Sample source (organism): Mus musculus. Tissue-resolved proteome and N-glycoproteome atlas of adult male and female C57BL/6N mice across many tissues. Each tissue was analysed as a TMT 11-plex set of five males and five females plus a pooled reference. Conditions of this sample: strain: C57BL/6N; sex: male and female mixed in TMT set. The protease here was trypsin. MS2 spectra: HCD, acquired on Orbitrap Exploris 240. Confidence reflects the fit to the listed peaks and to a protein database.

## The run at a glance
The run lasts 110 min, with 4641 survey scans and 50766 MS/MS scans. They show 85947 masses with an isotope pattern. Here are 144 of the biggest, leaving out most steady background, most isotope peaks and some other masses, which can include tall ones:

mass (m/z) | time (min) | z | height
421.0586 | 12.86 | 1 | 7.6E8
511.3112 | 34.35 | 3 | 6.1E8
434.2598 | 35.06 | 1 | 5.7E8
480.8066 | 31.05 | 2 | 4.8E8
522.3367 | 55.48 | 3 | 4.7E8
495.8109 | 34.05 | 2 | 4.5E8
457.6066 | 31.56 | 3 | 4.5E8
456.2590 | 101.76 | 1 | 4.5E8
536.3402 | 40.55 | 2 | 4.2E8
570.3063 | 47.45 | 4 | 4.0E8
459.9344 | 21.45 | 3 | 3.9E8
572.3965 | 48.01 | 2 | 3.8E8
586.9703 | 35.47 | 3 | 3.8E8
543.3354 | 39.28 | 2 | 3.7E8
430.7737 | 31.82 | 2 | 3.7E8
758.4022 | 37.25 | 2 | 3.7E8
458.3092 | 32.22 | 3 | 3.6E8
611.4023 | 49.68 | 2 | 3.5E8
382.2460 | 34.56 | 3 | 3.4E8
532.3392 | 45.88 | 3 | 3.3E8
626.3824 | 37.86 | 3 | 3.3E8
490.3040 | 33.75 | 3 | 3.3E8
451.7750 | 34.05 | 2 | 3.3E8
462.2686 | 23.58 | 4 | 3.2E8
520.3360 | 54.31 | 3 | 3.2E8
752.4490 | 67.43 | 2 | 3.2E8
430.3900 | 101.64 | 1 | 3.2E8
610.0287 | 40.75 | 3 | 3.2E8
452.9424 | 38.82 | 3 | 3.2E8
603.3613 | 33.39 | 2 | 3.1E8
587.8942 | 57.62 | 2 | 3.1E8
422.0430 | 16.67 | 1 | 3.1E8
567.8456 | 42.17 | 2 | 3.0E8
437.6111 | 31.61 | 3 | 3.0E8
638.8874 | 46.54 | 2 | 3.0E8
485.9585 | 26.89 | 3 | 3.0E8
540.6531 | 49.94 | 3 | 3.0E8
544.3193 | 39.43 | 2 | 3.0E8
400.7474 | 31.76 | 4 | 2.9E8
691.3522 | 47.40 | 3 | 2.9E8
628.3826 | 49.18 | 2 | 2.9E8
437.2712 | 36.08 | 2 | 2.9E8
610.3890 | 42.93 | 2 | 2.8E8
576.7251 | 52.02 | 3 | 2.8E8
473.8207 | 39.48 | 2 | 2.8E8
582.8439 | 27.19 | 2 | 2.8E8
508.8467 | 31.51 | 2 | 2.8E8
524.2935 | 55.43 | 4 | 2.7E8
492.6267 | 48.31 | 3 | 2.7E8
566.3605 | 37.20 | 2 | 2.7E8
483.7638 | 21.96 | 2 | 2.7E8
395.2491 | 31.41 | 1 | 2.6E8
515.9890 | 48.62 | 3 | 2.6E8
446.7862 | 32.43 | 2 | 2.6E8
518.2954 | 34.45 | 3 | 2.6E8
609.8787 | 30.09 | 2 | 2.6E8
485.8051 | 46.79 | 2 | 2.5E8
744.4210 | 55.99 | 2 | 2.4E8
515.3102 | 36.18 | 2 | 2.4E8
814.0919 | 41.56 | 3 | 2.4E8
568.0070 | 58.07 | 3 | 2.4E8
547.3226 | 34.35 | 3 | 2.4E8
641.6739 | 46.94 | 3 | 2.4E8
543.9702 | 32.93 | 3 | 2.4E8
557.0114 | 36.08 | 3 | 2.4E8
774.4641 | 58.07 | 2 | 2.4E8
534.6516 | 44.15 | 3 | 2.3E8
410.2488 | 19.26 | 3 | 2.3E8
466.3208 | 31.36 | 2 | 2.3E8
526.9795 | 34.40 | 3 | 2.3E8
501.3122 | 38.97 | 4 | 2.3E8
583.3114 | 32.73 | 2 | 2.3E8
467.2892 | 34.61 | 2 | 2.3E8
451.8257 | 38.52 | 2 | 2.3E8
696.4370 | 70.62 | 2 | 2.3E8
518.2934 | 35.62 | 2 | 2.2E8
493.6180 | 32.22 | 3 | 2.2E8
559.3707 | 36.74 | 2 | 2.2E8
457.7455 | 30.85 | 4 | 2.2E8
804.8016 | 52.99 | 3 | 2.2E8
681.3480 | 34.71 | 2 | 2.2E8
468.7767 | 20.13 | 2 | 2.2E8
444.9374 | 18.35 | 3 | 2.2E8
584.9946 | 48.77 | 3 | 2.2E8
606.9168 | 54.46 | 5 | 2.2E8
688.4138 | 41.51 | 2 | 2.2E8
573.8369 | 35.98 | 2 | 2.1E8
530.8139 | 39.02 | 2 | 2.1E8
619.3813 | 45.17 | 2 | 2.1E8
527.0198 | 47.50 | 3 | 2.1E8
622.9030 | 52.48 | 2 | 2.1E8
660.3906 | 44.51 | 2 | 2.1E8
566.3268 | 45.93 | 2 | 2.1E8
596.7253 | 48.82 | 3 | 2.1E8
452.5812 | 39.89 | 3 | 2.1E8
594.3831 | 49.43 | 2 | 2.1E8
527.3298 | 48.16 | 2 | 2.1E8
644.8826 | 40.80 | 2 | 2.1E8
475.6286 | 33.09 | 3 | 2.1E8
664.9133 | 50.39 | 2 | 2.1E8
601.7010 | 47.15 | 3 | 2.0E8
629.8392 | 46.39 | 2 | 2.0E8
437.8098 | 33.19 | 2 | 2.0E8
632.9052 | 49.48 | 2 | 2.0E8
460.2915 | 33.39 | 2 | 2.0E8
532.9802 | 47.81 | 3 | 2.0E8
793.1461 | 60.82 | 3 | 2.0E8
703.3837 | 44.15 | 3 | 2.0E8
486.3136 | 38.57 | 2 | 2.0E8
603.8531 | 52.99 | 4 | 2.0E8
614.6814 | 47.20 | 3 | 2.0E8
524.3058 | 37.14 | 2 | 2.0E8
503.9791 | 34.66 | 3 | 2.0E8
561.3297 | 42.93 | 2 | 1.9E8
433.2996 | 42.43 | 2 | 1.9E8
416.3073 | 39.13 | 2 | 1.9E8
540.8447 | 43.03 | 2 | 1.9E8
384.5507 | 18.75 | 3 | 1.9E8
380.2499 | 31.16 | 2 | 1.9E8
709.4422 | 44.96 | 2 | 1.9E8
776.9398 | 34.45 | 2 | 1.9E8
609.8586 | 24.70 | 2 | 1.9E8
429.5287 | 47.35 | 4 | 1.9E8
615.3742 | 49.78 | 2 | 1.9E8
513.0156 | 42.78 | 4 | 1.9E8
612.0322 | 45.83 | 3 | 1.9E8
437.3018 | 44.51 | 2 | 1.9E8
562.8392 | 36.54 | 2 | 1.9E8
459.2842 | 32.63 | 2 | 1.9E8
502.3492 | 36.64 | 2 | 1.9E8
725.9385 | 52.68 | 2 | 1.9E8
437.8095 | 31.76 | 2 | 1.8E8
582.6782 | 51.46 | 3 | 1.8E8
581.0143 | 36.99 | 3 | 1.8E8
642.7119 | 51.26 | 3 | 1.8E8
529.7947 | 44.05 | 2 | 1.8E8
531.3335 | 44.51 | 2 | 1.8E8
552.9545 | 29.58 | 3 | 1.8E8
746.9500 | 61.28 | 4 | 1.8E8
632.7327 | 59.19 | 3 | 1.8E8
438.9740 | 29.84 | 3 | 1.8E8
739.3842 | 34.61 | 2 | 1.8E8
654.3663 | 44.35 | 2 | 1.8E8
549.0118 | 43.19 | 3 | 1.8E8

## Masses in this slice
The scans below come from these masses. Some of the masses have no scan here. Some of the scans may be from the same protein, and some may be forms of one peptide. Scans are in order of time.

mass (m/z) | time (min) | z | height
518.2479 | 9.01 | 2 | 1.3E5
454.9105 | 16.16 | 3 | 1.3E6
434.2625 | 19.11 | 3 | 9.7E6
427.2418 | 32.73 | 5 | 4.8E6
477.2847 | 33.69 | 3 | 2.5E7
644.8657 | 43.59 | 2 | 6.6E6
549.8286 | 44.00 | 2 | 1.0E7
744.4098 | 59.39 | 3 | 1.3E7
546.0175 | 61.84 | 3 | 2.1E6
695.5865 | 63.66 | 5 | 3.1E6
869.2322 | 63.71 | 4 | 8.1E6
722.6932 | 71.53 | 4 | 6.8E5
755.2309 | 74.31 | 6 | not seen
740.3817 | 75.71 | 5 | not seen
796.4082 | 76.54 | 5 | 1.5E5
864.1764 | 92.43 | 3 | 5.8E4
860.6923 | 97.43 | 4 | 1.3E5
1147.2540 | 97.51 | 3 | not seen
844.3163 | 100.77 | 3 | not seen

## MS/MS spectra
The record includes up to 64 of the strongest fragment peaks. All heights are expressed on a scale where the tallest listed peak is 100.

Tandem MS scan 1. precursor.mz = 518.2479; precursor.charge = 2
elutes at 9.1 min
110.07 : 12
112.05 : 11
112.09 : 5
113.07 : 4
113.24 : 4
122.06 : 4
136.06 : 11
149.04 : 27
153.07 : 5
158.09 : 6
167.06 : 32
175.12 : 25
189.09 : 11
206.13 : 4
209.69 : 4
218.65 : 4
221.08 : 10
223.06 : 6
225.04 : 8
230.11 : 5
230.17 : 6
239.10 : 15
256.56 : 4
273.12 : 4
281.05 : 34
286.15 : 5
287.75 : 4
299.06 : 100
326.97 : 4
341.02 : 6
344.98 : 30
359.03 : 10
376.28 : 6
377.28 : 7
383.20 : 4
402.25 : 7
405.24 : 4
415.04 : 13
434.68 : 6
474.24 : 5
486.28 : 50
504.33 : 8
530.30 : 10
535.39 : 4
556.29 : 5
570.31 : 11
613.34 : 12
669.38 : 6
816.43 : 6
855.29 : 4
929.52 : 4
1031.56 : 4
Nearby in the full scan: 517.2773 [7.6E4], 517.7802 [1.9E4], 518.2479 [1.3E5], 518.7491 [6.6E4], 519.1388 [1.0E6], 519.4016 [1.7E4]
Proposed sequence: none found

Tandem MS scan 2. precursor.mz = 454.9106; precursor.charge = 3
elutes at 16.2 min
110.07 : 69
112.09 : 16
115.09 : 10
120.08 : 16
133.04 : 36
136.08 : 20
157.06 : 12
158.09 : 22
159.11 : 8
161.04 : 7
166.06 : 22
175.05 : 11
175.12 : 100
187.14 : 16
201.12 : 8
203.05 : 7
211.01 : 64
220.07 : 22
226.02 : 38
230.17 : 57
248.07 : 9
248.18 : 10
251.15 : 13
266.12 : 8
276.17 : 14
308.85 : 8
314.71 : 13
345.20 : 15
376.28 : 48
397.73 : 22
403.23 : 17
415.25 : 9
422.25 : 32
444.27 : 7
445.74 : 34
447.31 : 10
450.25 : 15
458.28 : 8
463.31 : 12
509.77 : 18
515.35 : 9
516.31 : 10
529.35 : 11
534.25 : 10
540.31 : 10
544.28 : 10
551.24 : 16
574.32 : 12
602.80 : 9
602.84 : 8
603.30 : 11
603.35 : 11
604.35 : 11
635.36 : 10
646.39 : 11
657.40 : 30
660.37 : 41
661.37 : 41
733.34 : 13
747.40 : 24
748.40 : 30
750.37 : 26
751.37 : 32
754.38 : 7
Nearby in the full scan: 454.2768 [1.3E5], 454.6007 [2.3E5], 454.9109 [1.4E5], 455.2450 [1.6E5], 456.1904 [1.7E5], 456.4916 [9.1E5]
Proposed sequence: [TMT6plex]-DLQSREETR
Certainty: very likely
From: Protein NipSnap homolog 1 (Nipsnap1, O55125)
Identified fragments: 112.09 [imm. R-NH3] | 158.09 [y1-NH3] | 175.12 [y1] | 230.17 [intact tag] | 276.17 [y2] | 345.20 [b1] | 458.28 [b2] | 509.77 [y8^2+] | 534.25 [y4] | 544.28 [b7^2+]

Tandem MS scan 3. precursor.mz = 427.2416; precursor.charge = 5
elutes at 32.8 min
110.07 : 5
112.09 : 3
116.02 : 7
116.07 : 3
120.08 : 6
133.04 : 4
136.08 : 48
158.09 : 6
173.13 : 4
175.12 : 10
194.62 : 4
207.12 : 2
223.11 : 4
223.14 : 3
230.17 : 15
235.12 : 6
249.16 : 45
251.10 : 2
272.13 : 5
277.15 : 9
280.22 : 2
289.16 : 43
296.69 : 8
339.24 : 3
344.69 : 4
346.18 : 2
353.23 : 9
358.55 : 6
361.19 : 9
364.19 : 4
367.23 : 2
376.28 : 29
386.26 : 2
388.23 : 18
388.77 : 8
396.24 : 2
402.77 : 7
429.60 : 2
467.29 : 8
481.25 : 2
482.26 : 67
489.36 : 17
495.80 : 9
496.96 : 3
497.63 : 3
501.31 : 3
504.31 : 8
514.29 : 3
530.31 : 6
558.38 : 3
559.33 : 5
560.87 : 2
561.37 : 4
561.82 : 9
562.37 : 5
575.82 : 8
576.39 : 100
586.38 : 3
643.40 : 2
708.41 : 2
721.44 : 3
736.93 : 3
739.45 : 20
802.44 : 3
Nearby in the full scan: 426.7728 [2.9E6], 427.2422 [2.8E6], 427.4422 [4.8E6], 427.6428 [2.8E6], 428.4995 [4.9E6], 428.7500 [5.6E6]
Proposed sequence: [TMT6plex]-HDPHK[TMT6plex]LVEGC[Carbamidomethyl]LVGGR
Certainty: near certain
From: NADH dehydrogenase [ubiquinone] flavoprotein 1, mitochondrial (Ndufv1, Q91YT0)
Identified fragments: 110.07 [imm. H] | 112.09 [imm. R-NH3] | 133.04 [imm. C(cam)] | 158.09 [y1-NH3] | 175.12 [y1] | 194.62 [y4^2+] | 230.17 [intact tag] | 272.13 [y3-NH3] | 289.16 [y3] | 339.24 [a1] | 358.55 [b5^3+] | 367.23 [b1] | 388.23 [y4] | 396.24 [b6^3+] | 482.26 [b2] | 501.31 [y5] | 643.40 [b7^2+]

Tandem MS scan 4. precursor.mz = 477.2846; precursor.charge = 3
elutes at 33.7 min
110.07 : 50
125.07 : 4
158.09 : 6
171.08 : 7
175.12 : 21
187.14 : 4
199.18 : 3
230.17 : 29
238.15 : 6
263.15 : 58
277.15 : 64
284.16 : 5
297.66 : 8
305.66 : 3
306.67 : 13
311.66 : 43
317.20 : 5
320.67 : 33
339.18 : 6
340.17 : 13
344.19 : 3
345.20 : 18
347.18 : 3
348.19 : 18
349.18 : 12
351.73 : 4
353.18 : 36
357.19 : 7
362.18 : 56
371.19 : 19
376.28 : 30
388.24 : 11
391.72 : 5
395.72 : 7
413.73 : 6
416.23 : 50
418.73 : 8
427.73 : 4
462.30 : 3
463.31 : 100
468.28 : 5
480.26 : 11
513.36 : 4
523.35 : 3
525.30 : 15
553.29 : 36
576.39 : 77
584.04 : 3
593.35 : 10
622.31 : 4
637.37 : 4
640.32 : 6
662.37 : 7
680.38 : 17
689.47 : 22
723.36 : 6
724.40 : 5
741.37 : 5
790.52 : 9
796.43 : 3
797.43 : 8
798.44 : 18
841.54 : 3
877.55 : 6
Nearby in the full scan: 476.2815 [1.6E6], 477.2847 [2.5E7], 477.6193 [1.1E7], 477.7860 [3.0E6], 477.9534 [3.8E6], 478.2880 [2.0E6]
Proposed sequence: [TMT6plex]-DAHSTLLSK[TMT6plex]
Certainty: near certain
From: Protein NipSnap homolog 1 (Nipsnap1, O55125)
Identified fragments: 110.07 [imm. H] | 230.17 [intact tag] | 277.15 [b3^2+] | 311.66 [b4-H2O^2+] | 317.20 [a1] | 320.67 [b4^2+] | 345.20 [b1] | 362.18 [b5-H2O^2+] | 371.19 [b5^2+] | 376.28 [y1] | 388.24 [a2] | 416.23 [b2] | 418.73 [b6-H2O^2+] | 427.73 [b6^2+] | 463.31 [y2] | 525.30 [a3] | 553.29 [b3] | 576.39 [y3] | 622.31 [b4-H2O] | 640.32 [b4] | 689.47 [y4] | 723.36 [b5-H2O] | 741.37 [b5] | 790.52 [y5] | 877.55 [y6]

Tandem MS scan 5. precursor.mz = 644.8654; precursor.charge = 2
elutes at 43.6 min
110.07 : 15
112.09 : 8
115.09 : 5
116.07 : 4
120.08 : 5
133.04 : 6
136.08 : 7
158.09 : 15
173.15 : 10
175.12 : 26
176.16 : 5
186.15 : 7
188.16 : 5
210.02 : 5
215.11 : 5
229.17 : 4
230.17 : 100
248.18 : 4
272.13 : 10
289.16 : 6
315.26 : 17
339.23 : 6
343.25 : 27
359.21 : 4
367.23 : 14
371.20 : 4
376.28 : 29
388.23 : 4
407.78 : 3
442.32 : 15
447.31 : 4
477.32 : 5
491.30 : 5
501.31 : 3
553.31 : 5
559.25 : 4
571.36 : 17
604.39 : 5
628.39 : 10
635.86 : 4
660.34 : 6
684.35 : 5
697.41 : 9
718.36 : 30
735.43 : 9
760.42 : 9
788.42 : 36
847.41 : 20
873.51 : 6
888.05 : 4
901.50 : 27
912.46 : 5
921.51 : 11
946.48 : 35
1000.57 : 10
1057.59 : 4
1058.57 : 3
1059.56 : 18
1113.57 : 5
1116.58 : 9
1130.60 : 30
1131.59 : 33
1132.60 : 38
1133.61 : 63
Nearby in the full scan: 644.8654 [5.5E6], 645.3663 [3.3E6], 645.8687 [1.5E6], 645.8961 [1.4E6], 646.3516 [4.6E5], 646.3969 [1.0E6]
Against scan 3, this peptide measures about 843.46 Da lighter. Shared peaks include scan 3's y1, y3, y4 and y5.
Proposed sequence: [TMT6plex]-LVEGC[Carbamidomethyl]LVGGR
Certainty: near certain
From: NADH dehydrogenase [ubiquinone] flavoprotein 1, mitochondrial (Ndufv1, Q91YT0)
Identified fragments: 112.09 [imm. R-NH3] | 133.04 [imm. C(cam)] | 158.09 [y1-NH3] | 175.12 [y1] | 215.11 [y2-NH3] | 230.17 [intact tag] | 272.13 [y3-NH3] | 289.16 [y3] | 315.26 [a1] | 343.25 [b1] | 371.20 [y4-NH3] | 388.23 [y4] | 442.32 [b2] | 501.31 [y5] | 571.36 [b3] | 628.39 [b4] | 635.86 [precursor-H2O^2+] | 718.36 [y7] | 760.42 [a5] | 788.42 [b5] | 847.41 [y8] | 873.51 [a6] | 901.50 [b6] | 946.48 [y9] | 1000.57 [b7] | 1057.59 [b8]

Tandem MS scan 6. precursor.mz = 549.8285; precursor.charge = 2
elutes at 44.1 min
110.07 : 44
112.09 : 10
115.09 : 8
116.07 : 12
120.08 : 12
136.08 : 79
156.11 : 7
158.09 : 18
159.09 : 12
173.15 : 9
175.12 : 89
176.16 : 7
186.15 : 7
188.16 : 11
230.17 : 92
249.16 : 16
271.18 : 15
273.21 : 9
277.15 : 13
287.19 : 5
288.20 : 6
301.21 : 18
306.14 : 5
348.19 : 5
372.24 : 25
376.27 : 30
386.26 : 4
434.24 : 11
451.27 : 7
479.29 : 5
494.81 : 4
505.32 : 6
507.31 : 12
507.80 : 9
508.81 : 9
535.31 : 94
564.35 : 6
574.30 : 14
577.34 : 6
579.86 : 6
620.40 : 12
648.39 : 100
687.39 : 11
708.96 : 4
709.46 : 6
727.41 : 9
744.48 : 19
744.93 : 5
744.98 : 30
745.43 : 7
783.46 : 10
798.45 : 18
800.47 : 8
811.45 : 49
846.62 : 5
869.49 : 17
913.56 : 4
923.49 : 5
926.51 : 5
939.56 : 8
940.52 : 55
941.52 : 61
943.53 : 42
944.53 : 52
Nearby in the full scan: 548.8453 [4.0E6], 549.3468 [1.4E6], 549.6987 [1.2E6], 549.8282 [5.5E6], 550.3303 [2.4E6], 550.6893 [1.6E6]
Proposed sequence: [TMT6plex]-AAYIYIR
Certainty: near certain
From: NADH dehydrogenase [ubiquinone] flavoprotein 1, mitochondrial (Ndufv1, Q91YT0)
Identified fragments: 112.09 [imm. R-NH3] | 136.08 [imm. Y] | 158.09 [y1-NH3] | 175.12 [y1] | 230.17 [intact tag] | 249.16 [YI-CO internal] | 271.18 [y2-NH3] | 273.21 [a1] | 277.15 [YI internal] | 288.20 [y2] | 301.21 [b1] | 348.19 [AYI internal] | 372.24 [b2] | 434.24 [y3-NH3] | 451.27 [y3] | 507.31 [a3] | 535.31 [b3] | 564.35 [y4] | 620.40 [a4] | 648.39 [b4] | 727.41 [y5] | 783.46 [a5] | 798.45 [y6] | 811.45 [b5]

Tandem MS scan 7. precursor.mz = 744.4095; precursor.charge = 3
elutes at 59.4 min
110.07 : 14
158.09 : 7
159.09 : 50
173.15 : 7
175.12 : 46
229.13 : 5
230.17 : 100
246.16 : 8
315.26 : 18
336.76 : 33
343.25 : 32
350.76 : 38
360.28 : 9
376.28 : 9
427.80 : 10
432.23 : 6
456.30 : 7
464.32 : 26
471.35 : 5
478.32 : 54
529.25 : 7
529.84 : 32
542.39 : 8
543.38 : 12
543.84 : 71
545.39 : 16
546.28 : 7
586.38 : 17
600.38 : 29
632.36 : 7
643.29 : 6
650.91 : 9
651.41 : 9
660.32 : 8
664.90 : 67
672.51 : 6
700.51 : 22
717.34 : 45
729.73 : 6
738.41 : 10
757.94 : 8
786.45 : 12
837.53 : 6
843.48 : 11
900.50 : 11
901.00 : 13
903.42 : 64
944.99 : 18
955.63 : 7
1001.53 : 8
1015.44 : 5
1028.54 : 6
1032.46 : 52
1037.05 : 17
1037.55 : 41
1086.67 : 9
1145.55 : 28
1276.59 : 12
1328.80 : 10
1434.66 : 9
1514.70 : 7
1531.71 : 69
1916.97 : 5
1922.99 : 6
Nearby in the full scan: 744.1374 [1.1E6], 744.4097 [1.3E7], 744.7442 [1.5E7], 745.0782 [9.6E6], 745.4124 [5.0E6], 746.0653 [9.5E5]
Proposed sequence: [TMT6plex]-LK[TMT6plex]PGTMIEWGNNWAR
Certainty: near certain
From: Protein NipSnap homolog 1 (Nipsnap1, O55125)
Identified fragments: 158.09 [y1-NH3] | 159.09 [imm. W] | 175.12 [y1] | 229.13 [y2-NH3] | 230.17 [intact tag] | 246.16 [y2] | 315.26 [a1] | 343.25 [b1] | 350.76 [b2^2+] | 427.80 [b4^2+] | 432.23 [y3] | 478.32 [b5^2+] | 529.25 [y4-NH3] | 543.84 [b6^2+] | 546.28 [y4] | 600.38 [b7^2+] | 643.29 [y5-NH3] | 660.32 [y5] | 664.90 [b8^2+] | 672.51 [a2] | 700.51 [b2] | 717.34 [y6] | 738.41 [precursor-H2O^3+] | 757.94 [b9^2+] | 786.45 [b10^2+] | 843.48 [b11^2+] | 900.50 [b12^2+] | 901.00 [b12^2+ M+1] | 903.42 [y7] | 944.99 [y14^2+] | 955.63 [b5] | 1015.44 [y8-NH3] | 1032.46 [y8] | 1086.67 [b6] | 1145.55 [y9] | 1276.59 [y10] | 1328.80 [b8] | 1434.66 [y12] | 1531.71 [y13]

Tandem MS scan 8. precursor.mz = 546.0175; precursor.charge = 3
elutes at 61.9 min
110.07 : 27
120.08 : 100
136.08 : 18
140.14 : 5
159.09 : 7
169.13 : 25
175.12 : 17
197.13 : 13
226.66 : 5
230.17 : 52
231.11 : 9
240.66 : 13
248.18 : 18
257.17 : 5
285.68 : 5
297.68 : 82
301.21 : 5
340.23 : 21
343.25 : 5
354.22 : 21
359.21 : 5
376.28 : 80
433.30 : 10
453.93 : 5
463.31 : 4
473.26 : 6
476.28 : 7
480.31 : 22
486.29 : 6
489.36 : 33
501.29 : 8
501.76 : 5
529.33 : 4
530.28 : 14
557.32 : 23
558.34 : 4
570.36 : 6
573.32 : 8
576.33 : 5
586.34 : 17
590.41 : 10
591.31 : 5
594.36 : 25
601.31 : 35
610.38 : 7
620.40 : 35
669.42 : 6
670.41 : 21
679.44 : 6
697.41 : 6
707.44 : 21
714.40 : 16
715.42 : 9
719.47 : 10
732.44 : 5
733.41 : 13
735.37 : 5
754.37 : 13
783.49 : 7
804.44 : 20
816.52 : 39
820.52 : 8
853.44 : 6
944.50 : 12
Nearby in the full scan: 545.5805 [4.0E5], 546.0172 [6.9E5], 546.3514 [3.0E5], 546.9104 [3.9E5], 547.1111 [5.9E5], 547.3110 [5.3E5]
Proposed sequence: [TMT6plex]-IHNLIPVMLK[TMT6plex]
Certainty: near certain
From: Atypical kinase COQ8A, mitochondrial (Coq8a, Q60936)
Identified fragments: 110.07 [imm. H] | 169.13 [PV-CO internal] | 197.13 [PV internal] | 230.17 [intact tag] | 240.66 [b2^2+] | 297.68 [b3^2+] | 343.25 [b1] | 354.22 [b4^2+] | 376.28 [y1] | 480.31 [b2] | 489.36 [y2] | 570.36 [y8-NH3^2+] | 594.36 [b3] | 620.40 [y3] | 679.44 [a4] | 707.44 [b4] | 719.47 [y4] | 816.52 [y5] | 820.52 [b5]

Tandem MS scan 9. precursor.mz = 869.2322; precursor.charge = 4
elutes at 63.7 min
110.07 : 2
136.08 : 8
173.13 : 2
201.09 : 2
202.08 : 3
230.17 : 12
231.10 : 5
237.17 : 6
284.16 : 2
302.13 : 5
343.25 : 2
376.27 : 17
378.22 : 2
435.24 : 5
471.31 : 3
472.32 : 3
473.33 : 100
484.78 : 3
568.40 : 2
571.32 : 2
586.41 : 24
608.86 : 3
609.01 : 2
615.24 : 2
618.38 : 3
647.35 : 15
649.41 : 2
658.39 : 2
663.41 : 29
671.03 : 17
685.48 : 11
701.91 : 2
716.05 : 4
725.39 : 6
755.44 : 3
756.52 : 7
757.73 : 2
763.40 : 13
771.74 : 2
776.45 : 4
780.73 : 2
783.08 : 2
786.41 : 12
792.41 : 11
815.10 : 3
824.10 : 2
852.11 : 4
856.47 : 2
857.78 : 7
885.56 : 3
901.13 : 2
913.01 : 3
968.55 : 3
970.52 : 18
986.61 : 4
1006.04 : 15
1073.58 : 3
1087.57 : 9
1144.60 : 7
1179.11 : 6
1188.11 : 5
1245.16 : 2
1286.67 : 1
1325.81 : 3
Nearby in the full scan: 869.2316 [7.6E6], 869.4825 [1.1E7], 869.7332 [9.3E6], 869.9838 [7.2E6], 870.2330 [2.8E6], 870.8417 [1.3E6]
Proposed sequence: [TMT6plex]-IQFHNVK[TMT6plex]PEC[Carbamidomethyl]LDAYNSLTEAVLPK[TMT6plex]
Certainty: near certain
From: Protein NipSnap homolog 1 (Nipsnap1, O55125)
Identified fragments: 110.07 [imm. H] | 136.08 [imm. Y] | 201.09 [EA internal] | 202.08 [NS internal] | 230.17 [intact tag] | 231.10 [TE internal] | 237.17 [y2^2+] | 302.13 [TEA internal] | 343.25 [b1] | 376.27 [y1] | 378.22 [b4^2+] | 435.24 [b5^2+] | 471.31 [b2] | 473.33 [y2] | 484.78 [b6^2+] | 568.40 [y3-H2O] | 571.32 [b10^3+] | 586.41 [y3] | 609.01 [b11^3+] | 615.24 [PEC[Carbamidomethyl]LD internal] | 618.38 [b3] | 647.35 [b12^3+] | 663.41 [b7^2+] | 671.03 [b13^3+] | 685.48 [y4] | 725.39 [b14^3+] | 755.44 [b4] | 756.52 [y5] | 763.40 [b15^3+] | 776.45 [b9^2+] | 792.41 [b16^3+] | 856.47 [b10^2+] | 885.56 [y6] | 913.01 [b11^2+] | 968.55 [b6] | 970.52 [b12^2+] | 986.61 [y7] | 1006.04 [b13^2+] | 1087.57 [b14^2+] | 1144.60 [b15^2+] | 1179.11 [b16-H2O^2+] | 1188.11 [b16^2+] | 1286.67 [b18-NH3^2+] | 1325.81 [b7]

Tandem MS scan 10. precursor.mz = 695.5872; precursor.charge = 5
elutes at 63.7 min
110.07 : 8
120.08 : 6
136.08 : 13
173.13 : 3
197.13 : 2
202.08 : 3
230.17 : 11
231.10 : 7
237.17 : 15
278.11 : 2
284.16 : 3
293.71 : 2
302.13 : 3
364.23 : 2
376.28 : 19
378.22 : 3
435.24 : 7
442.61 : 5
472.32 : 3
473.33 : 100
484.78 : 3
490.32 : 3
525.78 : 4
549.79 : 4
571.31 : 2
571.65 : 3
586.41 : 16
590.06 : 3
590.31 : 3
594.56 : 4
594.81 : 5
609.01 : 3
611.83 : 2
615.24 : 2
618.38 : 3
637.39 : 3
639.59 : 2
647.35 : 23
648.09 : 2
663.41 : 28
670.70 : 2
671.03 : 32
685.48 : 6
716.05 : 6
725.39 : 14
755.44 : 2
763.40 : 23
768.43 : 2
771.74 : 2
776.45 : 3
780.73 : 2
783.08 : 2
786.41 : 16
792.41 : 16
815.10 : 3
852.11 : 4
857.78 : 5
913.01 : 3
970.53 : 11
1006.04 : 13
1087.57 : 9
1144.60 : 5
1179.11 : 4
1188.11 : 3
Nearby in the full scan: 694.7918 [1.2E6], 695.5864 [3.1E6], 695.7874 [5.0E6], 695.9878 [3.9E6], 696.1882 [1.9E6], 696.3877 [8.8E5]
Same neutral mass as scan 9, at another charge and at about the same time. Shared peaks include that scan's b15^3+, b16^2+, b16^3+, y1, y2, y2^2+, y3 and y4.
Proposed sequence: [TMT6plex]-IQFHNVK[TMT6plex]PEC[Carbamidomethyl]LDAYNSLTEAVLPK[TMT6plex]
Certainty: near certain
From: Protein NipSnap homolog 1 (Nipsnap1, O55125)
Identified fragments: 110.07 [imm. H] | 120.08 [imm. F] | 136.08 [imm. Y] | 202.08 [NS internal] | 230.17 [intact tag] | 231.10 [TE internal] | 237.17 [y2^2+] | 278.11 [YN internal] | 293.71 [y3^2+] | 302.13 [TEA internal] | 376.28 [y1] | 378.22 [b4^2+] | 435.24 [b5^2+] | 442.61 [b7^3+] | 473.33 [y2] | 484.78 [b6^2+] | 571.31 [b10^3+] | 571.65 [b10^3+ M+1] | 586.41 [y3] | 609.01 [b11^3+] | 615.24 [PEC[Carbamidomethyl]LD internal] | 618.38 [b3] | 647.35 [b12^3+] | 663.41 [b7^2+] | 671.03 [b13^3+] | 685.48 [y4] | 725.39 [b14^3+] | 755.44 [b4] | 763.40 [b15^3+] | 776.45 [b9^2+] | 792.41 [b16^3+] | 913.01 [b11^2+] | 970.53 [b12^2+] | 1006.04 [b13^2+] | 1087.57 [b14^2+] | 1144.60 [b15^2+] | 1179.11 [b16-H2O^2+] | 1188.11 [b16^2+]

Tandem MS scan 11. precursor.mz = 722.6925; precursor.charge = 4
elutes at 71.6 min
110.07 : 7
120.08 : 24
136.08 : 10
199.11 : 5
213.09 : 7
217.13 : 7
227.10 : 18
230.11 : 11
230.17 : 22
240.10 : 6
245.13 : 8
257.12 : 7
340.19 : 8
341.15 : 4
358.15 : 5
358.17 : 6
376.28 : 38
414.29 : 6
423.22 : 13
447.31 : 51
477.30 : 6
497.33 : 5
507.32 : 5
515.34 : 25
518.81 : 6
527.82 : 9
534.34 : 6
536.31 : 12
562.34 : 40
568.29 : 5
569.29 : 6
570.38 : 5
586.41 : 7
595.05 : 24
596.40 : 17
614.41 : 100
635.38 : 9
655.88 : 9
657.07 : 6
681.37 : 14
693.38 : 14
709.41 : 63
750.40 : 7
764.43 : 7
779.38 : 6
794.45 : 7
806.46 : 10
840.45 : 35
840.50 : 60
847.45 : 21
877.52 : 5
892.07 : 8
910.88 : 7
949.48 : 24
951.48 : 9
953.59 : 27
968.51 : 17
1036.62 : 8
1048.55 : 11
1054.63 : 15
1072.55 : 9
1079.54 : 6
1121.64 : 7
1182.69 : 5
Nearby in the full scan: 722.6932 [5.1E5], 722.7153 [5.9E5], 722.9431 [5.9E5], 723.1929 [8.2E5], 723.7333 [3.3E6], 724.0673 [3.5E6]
Proposed sequence: [TMT6plex]-TK[TMT6plex]EILLK[TMT6plex]GPDWILGEMK[TMT6plex]
Certainty: very likely
From: NADH dehydrogenase [ubiquinone] flavoprotein 1, mitochondrial (Ndufv1, Q91YT0)
Identified fragments: 230.17 [intact tag] | 376.28 [y1] | 507.32 [y2] | 595.05 [b10^3+] | 657.07 [b11^3+] | 693.38 [y4] | 806.46 [y5] | 892.07 [b10^2+]

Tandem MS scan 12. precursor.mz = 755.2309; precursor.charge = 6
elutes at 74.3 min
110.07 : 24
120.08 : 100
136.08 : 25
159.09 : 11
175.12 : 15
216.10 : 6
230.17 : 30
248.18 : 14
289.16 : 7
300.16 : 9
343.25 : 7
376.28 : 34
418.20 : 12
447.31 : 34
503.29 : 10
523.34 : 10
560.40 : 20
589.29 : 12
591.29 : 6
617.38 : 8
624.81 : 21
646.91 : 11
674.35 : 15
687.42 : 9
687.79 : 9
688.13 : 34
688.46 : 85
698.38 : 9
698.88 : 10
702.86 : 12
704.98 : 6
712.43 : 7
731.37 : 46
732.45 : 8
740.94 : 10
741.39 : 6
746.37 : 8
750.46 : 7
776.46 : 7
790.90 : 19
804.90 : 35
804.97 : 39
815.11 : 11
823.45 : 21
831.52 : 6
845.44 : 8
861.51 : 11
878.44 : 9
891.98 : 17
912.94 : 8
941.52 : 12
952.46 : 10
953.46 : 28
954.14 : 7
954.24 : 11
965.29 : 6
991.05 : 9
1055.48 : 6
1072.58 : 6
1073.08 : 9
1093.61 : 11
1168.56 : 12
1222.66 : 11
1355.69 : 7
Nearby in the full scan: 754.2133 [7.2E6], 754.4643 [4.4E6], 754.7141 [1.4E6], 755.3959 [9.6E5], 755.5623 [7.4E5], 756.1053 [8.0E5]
Proposed sequence: [TMT6plex]-YRQENQEAVGGFFSQIGELYVVHHLWAYK[TMT6plex]DLQSR
Certainty: very likely
From: Protein NipSnap homolog 1 (Nipsnap1, O55125)
Identified fragments: 110.07 [imm. H] | 120.08 [imm. F] | 136.08 [imm. Y] | 159.09 [imm. W] | 175.12 [y1] | 216.10 [SQ internal] | 230.17 [intact tag] | 300.16 [EAV internal] | 503.29 [y4] | 589.29 [b7^2+] | 624.81 [b8^2+] | 674.35 [b9^2+] | 698.38 [y9^2+] | 698.88 [y9^2+ M+1] | 702.86 [b10^2+] | 731.37 [b11^2+] | 804.90 [b12^2+] | 815.11 [y18^3+] | 823.45 [y11^2+] | 878.44 [b13^2+] | 891.98 [y12^2+] | 912.94 [b14-H2O^2+] | 941.52 [y13^2+] | 991.05 [y14^2+] | 1072.58 [y15^2+] | 1073.08 [y15^2+ M+1]

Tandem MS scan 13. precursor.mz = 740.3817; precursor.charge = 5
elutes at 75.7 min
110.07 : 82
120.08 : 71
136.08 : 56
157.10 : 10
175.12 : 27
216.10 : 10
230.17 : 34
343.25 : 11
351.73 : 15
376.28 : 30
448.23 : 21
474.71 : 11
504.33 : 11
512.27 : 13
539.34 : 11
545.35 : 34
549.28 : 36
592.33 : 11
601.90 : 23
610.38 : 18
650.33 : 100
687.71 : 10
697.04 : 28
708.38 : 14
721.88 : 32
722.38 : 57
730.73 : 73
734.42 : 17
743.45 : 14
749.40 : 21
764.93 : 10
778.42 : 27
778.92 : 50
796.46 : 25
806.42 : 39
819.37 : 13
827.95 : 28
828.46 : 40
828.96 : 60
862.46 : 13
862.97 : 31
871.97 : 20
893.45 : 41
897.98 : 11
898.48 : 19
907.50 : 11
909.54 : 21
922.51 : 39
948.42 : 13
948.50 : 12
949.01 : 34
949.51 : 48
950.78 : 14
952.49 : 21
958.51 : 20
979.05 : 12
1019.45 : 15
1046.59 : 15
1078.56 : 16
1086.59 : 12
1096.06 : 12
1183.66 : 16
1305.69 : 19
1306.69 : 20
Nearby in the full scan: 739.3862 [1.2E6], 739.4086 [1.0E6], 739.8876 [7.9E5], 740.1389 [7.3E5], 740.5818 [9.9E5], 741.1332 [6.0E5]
Proposed sequence: YRQENQEAVGGFFSQIGELYVVHHLWAYK[TMT6plex]
Certainty: near certain
From: Protein NipSnap homolog 1 (Nipsnap1, O55125)
Identified fragments: 110.07 [imm. H] | 120.08 [imm. F] | 136.08 [imm. Y] | 230.17 [intact tag] | 376.28 [y1] | 448.23 [b3] | 474.71 [b7^2+] | 539.34 [y2] | 592.33 [y7^2+] | 610.38 [y3] | 796.46 [y4] | 819.37 [b6] | 909.54 [y5] | 922.51 [y13^2+] | 948.42 [b7] | 979.05 [y14^2+] | 1019.45 [b8] | 1046.59 [y6] | 1086.59 [y16^2+] | 1183.66 [y7]

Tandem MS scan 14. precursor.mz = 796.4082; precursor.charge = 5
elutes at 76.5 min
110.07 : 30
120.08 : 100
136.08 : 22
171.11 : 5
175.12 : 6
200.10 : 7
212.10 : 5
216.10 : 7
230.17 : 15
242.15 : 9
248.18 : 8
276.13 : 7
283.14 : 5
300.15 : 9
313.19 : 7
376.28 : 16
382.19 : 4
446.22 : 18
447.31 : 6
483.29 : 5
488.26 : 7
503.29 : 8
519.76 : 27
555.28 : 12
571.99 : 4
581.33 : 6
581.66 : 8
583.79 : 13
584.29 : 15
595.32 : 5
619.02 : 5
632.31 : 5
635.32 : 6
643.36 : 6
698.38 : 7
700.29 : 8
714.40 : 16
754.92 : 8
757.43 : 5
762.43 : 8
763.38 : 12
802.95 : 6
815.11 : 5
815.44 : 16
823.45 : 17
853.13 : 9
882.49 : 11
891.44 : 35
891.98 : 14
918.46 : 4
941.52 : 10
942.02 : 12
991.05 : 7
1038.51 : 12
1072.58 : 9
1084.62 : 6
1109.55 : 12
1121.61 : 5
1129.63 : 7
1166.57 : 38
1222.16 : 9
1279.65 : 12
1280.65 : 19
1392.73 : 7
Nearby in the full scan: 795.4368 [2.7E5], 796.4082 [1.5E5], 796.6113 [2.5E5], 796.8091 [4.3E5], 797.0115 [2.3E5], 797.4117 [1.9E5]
Compared with scan 12, the neutral mass is about 548.34 Da lighter. The peaks in common include that scan's y4, y9^2+, y11^2+, y12^2+, y13^2+, y14^2+, y15^2+ and y18^3+.
Proposed sequence: QENQEAVGGFFSQIGELYVVHHLWAYK[TMT6plex]DLQSR
Certainty: very likely
From: Protein NipSnap homolog 1 (Nipsnap1, O55125)
Identified fragments: 110.07 [imm. H] | 120.08 [imm. F] | 136.08 [imm. Y] | 175.12 [y1] | 230.17 [intact tag] | 300.15 [EAV internal] | 503.29 [y4] | 698.38 [y9^2+] | 700.29 [b6] | 754.92 [y10^2+] | 815.11 [y18^3+] | 823.45 [y11^2+] | 891.98 [y12^2+] | 941.52 [y13^2+] | 942.02 [y13^2+ M+1] | 991.05 [y14^2+] | 1072.58 [y15^2+] | 1121.61 [y7-NH3] | 1222.16 [y18^2+]

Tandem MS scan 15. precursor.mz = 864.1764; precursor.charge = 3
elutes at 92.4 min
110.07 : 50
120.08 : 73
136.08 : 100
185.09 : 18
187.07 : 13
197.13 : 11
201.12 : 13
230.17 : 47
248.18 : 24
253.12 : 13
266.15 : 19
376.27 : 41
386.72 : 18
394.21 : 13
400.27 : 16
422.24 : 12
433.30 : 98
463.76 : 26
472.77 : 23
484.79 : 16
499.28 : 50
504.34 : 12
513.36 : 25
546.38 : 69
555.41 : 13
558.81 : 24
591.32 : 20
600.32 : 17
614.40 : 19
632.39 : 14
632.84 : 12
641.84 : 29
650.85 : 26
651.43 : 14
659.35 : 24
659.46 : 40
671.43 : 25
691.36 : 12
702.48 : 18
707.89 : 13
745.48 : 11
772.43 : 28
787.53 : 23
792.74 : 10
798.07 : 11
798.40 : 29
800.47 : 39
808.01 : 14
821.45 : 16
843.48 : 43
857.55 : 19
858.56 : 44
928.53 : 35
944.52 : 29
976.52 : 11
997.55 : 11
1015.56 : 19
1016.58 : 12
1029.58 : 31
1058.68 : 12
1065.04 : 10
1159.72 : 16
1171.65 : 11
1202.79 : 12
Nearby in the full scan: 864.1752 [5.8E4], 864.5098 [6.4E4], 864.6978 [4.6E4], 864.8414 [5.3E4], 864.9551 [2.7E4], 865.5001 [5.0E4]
Proposed sequence: [TMT6plex]-SVENLATATTTLTSLAQLLGK[TMT6plex]
Certainty: near certain
From: GPI-anchor transamidase component PIGS (Pigs, Q6PD26)
Identified fragments: 230.17 [intact tag] | 376.27 [y1] | 433.30 [y2] | 546.38 [y3] | 659.35 [b4] | 659.46 [y4] | 787.53 [y5] | 843.48 [b6] | 858.56 [y6] | 944.52 [b7] | 997.55 [b8-H2O] | 1015.56 [b8] | 1058.68 [y8] | 1159.72 [y9]

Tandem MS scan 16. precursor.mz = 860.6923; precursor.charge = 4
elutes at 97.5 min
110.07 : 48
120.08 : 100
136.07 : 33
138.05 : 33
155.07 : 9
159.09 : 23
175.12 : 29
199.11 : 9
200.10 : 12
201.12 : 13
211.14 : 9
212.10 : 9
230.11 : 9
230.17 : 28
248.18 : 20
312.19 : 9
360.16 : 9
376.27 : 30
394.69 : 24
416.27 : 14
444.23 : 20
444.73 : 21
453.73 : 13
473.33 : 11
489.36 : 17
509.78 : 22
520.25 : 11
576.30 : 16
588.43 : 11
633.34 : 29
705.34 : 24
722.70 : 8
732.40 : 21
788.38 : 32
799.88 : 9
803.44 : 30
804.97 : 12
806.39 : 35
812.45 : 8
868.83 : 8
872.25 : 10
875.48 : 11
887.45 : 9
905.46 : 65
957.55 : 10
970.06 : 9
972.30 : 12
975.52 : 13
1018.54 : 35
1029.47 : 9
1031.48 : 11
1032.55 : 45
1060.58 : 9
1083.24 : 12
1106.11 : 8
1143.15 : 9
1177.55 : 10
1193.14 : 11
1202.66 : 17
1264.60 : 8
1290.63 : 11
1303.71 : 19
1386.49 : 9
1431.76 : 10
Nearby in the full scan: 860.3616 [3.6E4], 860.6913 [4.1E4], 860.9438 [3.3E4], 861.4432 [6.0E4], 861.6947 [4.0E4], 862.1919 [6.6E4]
Proposed sequence: [TMT6plex]-SVC[Carbamidomethyl]ETVLMDFDALVQAQTGLGTAAVIVMDR
Certainty: near certain
From: NADH dehydrogenase [ubiquinone] flavoprotein 1, mitochondrial (Ndufv1, Q91YT0)
Identified fragments: 120.08 [imm. F] | 175.12 [y1] | 200.10 [QA internal] | 201.12 [TV internal] | 212.10 [QT-H2O internal] | 230.11 [QT internal] | 230.17 [intact tag] | 360.16 [LMD internal] | 416.27 [b2] | 520.25 [y4] | 576.30 [b3] | 633.34 [y5] | 705.34 [b4] | 732.40 [y6] | 788.38 [b5-H2O] | 803.44 [y7] | 806.39 [b5] | 887.45 [b6-H2O] | 905.46 [b6] | 975.52 [y9] | 1018.54 [b7] | 1032.55 [y10] | 1202.66 [y12] | 1264.60 [b9] | 1303.71 [y13] | 1431.76 [y14]

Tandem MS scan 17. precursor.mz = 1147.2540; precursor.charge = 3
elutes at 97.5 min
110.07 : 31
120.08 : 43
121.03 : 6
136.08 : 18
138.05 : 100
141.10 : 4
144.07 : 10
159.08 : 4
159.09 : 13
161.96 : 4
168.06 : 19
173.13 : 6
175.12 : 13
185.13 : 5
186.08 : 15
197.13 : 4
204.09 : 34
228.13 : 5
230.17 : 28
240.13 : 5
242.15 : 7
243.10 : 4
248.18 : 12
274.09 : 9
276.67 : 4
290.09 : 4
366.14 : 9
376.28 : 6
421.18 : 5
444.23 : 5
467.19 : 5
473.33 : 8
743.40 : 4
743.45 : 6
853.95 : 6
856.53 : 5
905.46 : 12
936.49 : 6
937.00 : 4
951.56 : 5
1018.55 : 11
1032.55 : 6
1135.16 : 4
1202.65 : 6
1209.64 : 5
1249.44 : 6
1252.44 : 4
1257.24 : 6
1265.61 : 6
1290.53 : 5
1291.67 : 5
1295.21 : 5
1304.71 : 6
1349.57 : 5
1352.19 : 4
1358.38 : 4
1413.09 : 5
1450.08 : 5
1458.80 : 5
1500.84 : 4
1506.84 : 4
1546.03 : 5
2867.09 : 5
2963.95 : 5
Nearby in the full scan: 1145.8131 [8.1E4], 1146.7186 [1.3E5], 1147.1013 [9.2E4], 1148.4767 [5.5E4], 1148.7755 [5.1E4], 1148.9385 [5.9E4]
The same neutral mass as scan 16, at another charge and at about the same time. Recurring here: that scan's b6, b7, y1, y10 and y12.
Proposed sequence: [TMT6plex]-SVC[Carbamidomethyl]ETVLMDFDALVQAQTGLGTAAVIVMDR
Certainty: toss-up
From: NADH dehydrogenase [ubiquinone] flavoprotein 1, mitochondrial (Ndufv1, Q91YT0), if the peptide is right
Identified fragments: 120.08 [imm. F] | 175.12 [y1] | 230.17 [intact tag] | 421.18 [y3] | 743.40 [y15-NH3^2+] | 905.46 [b6] | 1018.55 [b7] | 1032.55 [y10] | 1202.65 [y12]

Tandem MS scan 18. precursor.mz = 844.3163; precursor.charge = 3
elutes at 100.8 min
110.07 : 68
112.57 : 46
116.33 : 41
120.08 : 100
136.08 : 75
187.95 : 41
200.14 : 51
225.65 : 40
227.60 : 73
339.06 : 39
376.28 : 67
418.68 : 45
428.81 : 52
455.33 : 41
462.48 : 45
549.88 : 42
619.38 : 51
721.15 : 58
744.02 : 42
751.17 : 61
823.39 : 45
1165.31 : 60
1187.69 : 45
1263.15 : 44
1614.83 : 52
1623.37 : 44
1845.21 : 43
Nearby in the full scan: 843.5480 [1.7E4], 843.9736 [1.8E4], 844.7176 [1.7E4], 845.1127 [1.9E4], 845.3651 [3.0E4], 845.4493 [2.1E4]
Proposed sequence: not identified

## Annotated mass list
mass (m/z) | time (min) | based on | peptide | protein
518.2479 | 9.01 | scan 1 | unknown | -
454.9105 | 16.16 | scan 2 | [TMT6plex]-DLQSREETR | Nipsnap1
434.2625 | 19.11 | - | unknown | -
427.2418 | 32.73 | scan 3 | [TMT6plex]-HDPHK[TMT6plex]LVEGC[Carbamidomethyl]LVGGR | Ndufv1
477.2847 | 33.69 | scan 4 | [TMT6plex]-DAHSTLLSK[TMT6plex] | Nipsnap1
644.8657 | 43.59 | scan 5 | [TMT6plex]-LVEGC[Carbamidomethyl]LVGGR | Ndufv1
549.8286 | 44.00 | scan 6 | [TMT6plex]-AAYIYIR | Ndufv1
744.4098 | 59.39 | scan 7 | [TMT6plex]-LK[TMT6plex]PGTMIEWGNNWAR | Nipsnap1
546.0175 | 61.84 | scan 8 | [TMT6plex]-IHNLIPVMLK[TMT6plex] | Coq8a
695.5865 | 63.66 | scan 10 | [TMT6plex]-IQFHNVK[TMT6plex]PEC[Carbamidomethyl]LDAYNSLTEAVLPK[TMT6plex] | Nipsnap1
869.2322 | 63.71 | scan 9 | [TMT6plex]-IQFHNVK[TMT6plex]PEC[Carbamidomethyl]LDAYNSLTEAVLPK[TMT6plex] | Nipsnap1
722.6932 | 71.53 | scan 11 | [TMT6plex]-TK[TMT6plex]EILLK[TMT6plex]GPDWILGEMK[TMT6plex] | Ndufv1
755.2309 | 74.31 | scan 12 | [TMT6plex]-YRQENQEAVGGFFSQIGELYVVHHLWAYK[TMT6plex]DLQSR | Nipsnap1
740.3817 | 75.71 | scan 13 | YRQENQEAVGGFFSQIGELYVVHHLWAYK[TMT6plex] | Nipsnap1
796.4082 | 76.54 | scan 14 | QENQEAVGGFFSQIGELYVVHHLWAYK[TMT6plex]DLQSR | Nipsnap1
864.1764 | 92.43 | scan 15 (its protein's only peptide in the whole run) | [TMT6plex]-SVENLATATTTLTSLAQLLGK[TMT6plex] | Pigs (rests on one peptide)
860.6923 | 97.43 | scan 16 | [TMT6plex]-SVC[Carbamidomethyl]ETVLMDFDALVQAQTGLGTAAVIVMDR | Ndufv1
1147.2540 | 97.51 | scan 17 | [TMT6plex]-SVC[Carbamidomethyl]ETVLMDFDALVQAQTGLGTAAVIVMDR (uncertain) | Ndufv1, if the peptide is right
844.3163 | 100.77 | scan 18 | unknown | -

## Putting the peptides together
- Scans 2, 4, 7, 9, 10, 12, 13 and 14: 7 peptides of Protein NipSnap homolog 1 (Nipsnap1, O55125). These scans cover residues 57-65, 74-97, 192-206 and 210-247 of its 284 residues.
- Scans 3, 5, 6, 11 and 16: 5 peptides of NADH dehydrogenase [ubiquinone] flavoprotein 1, mitochondrial (Ndufv1, Q91YT0). These scans cover residues 65-81, 133-147, 153-159 and 330-359 of its 464 residues. Scan 17 may belong here too.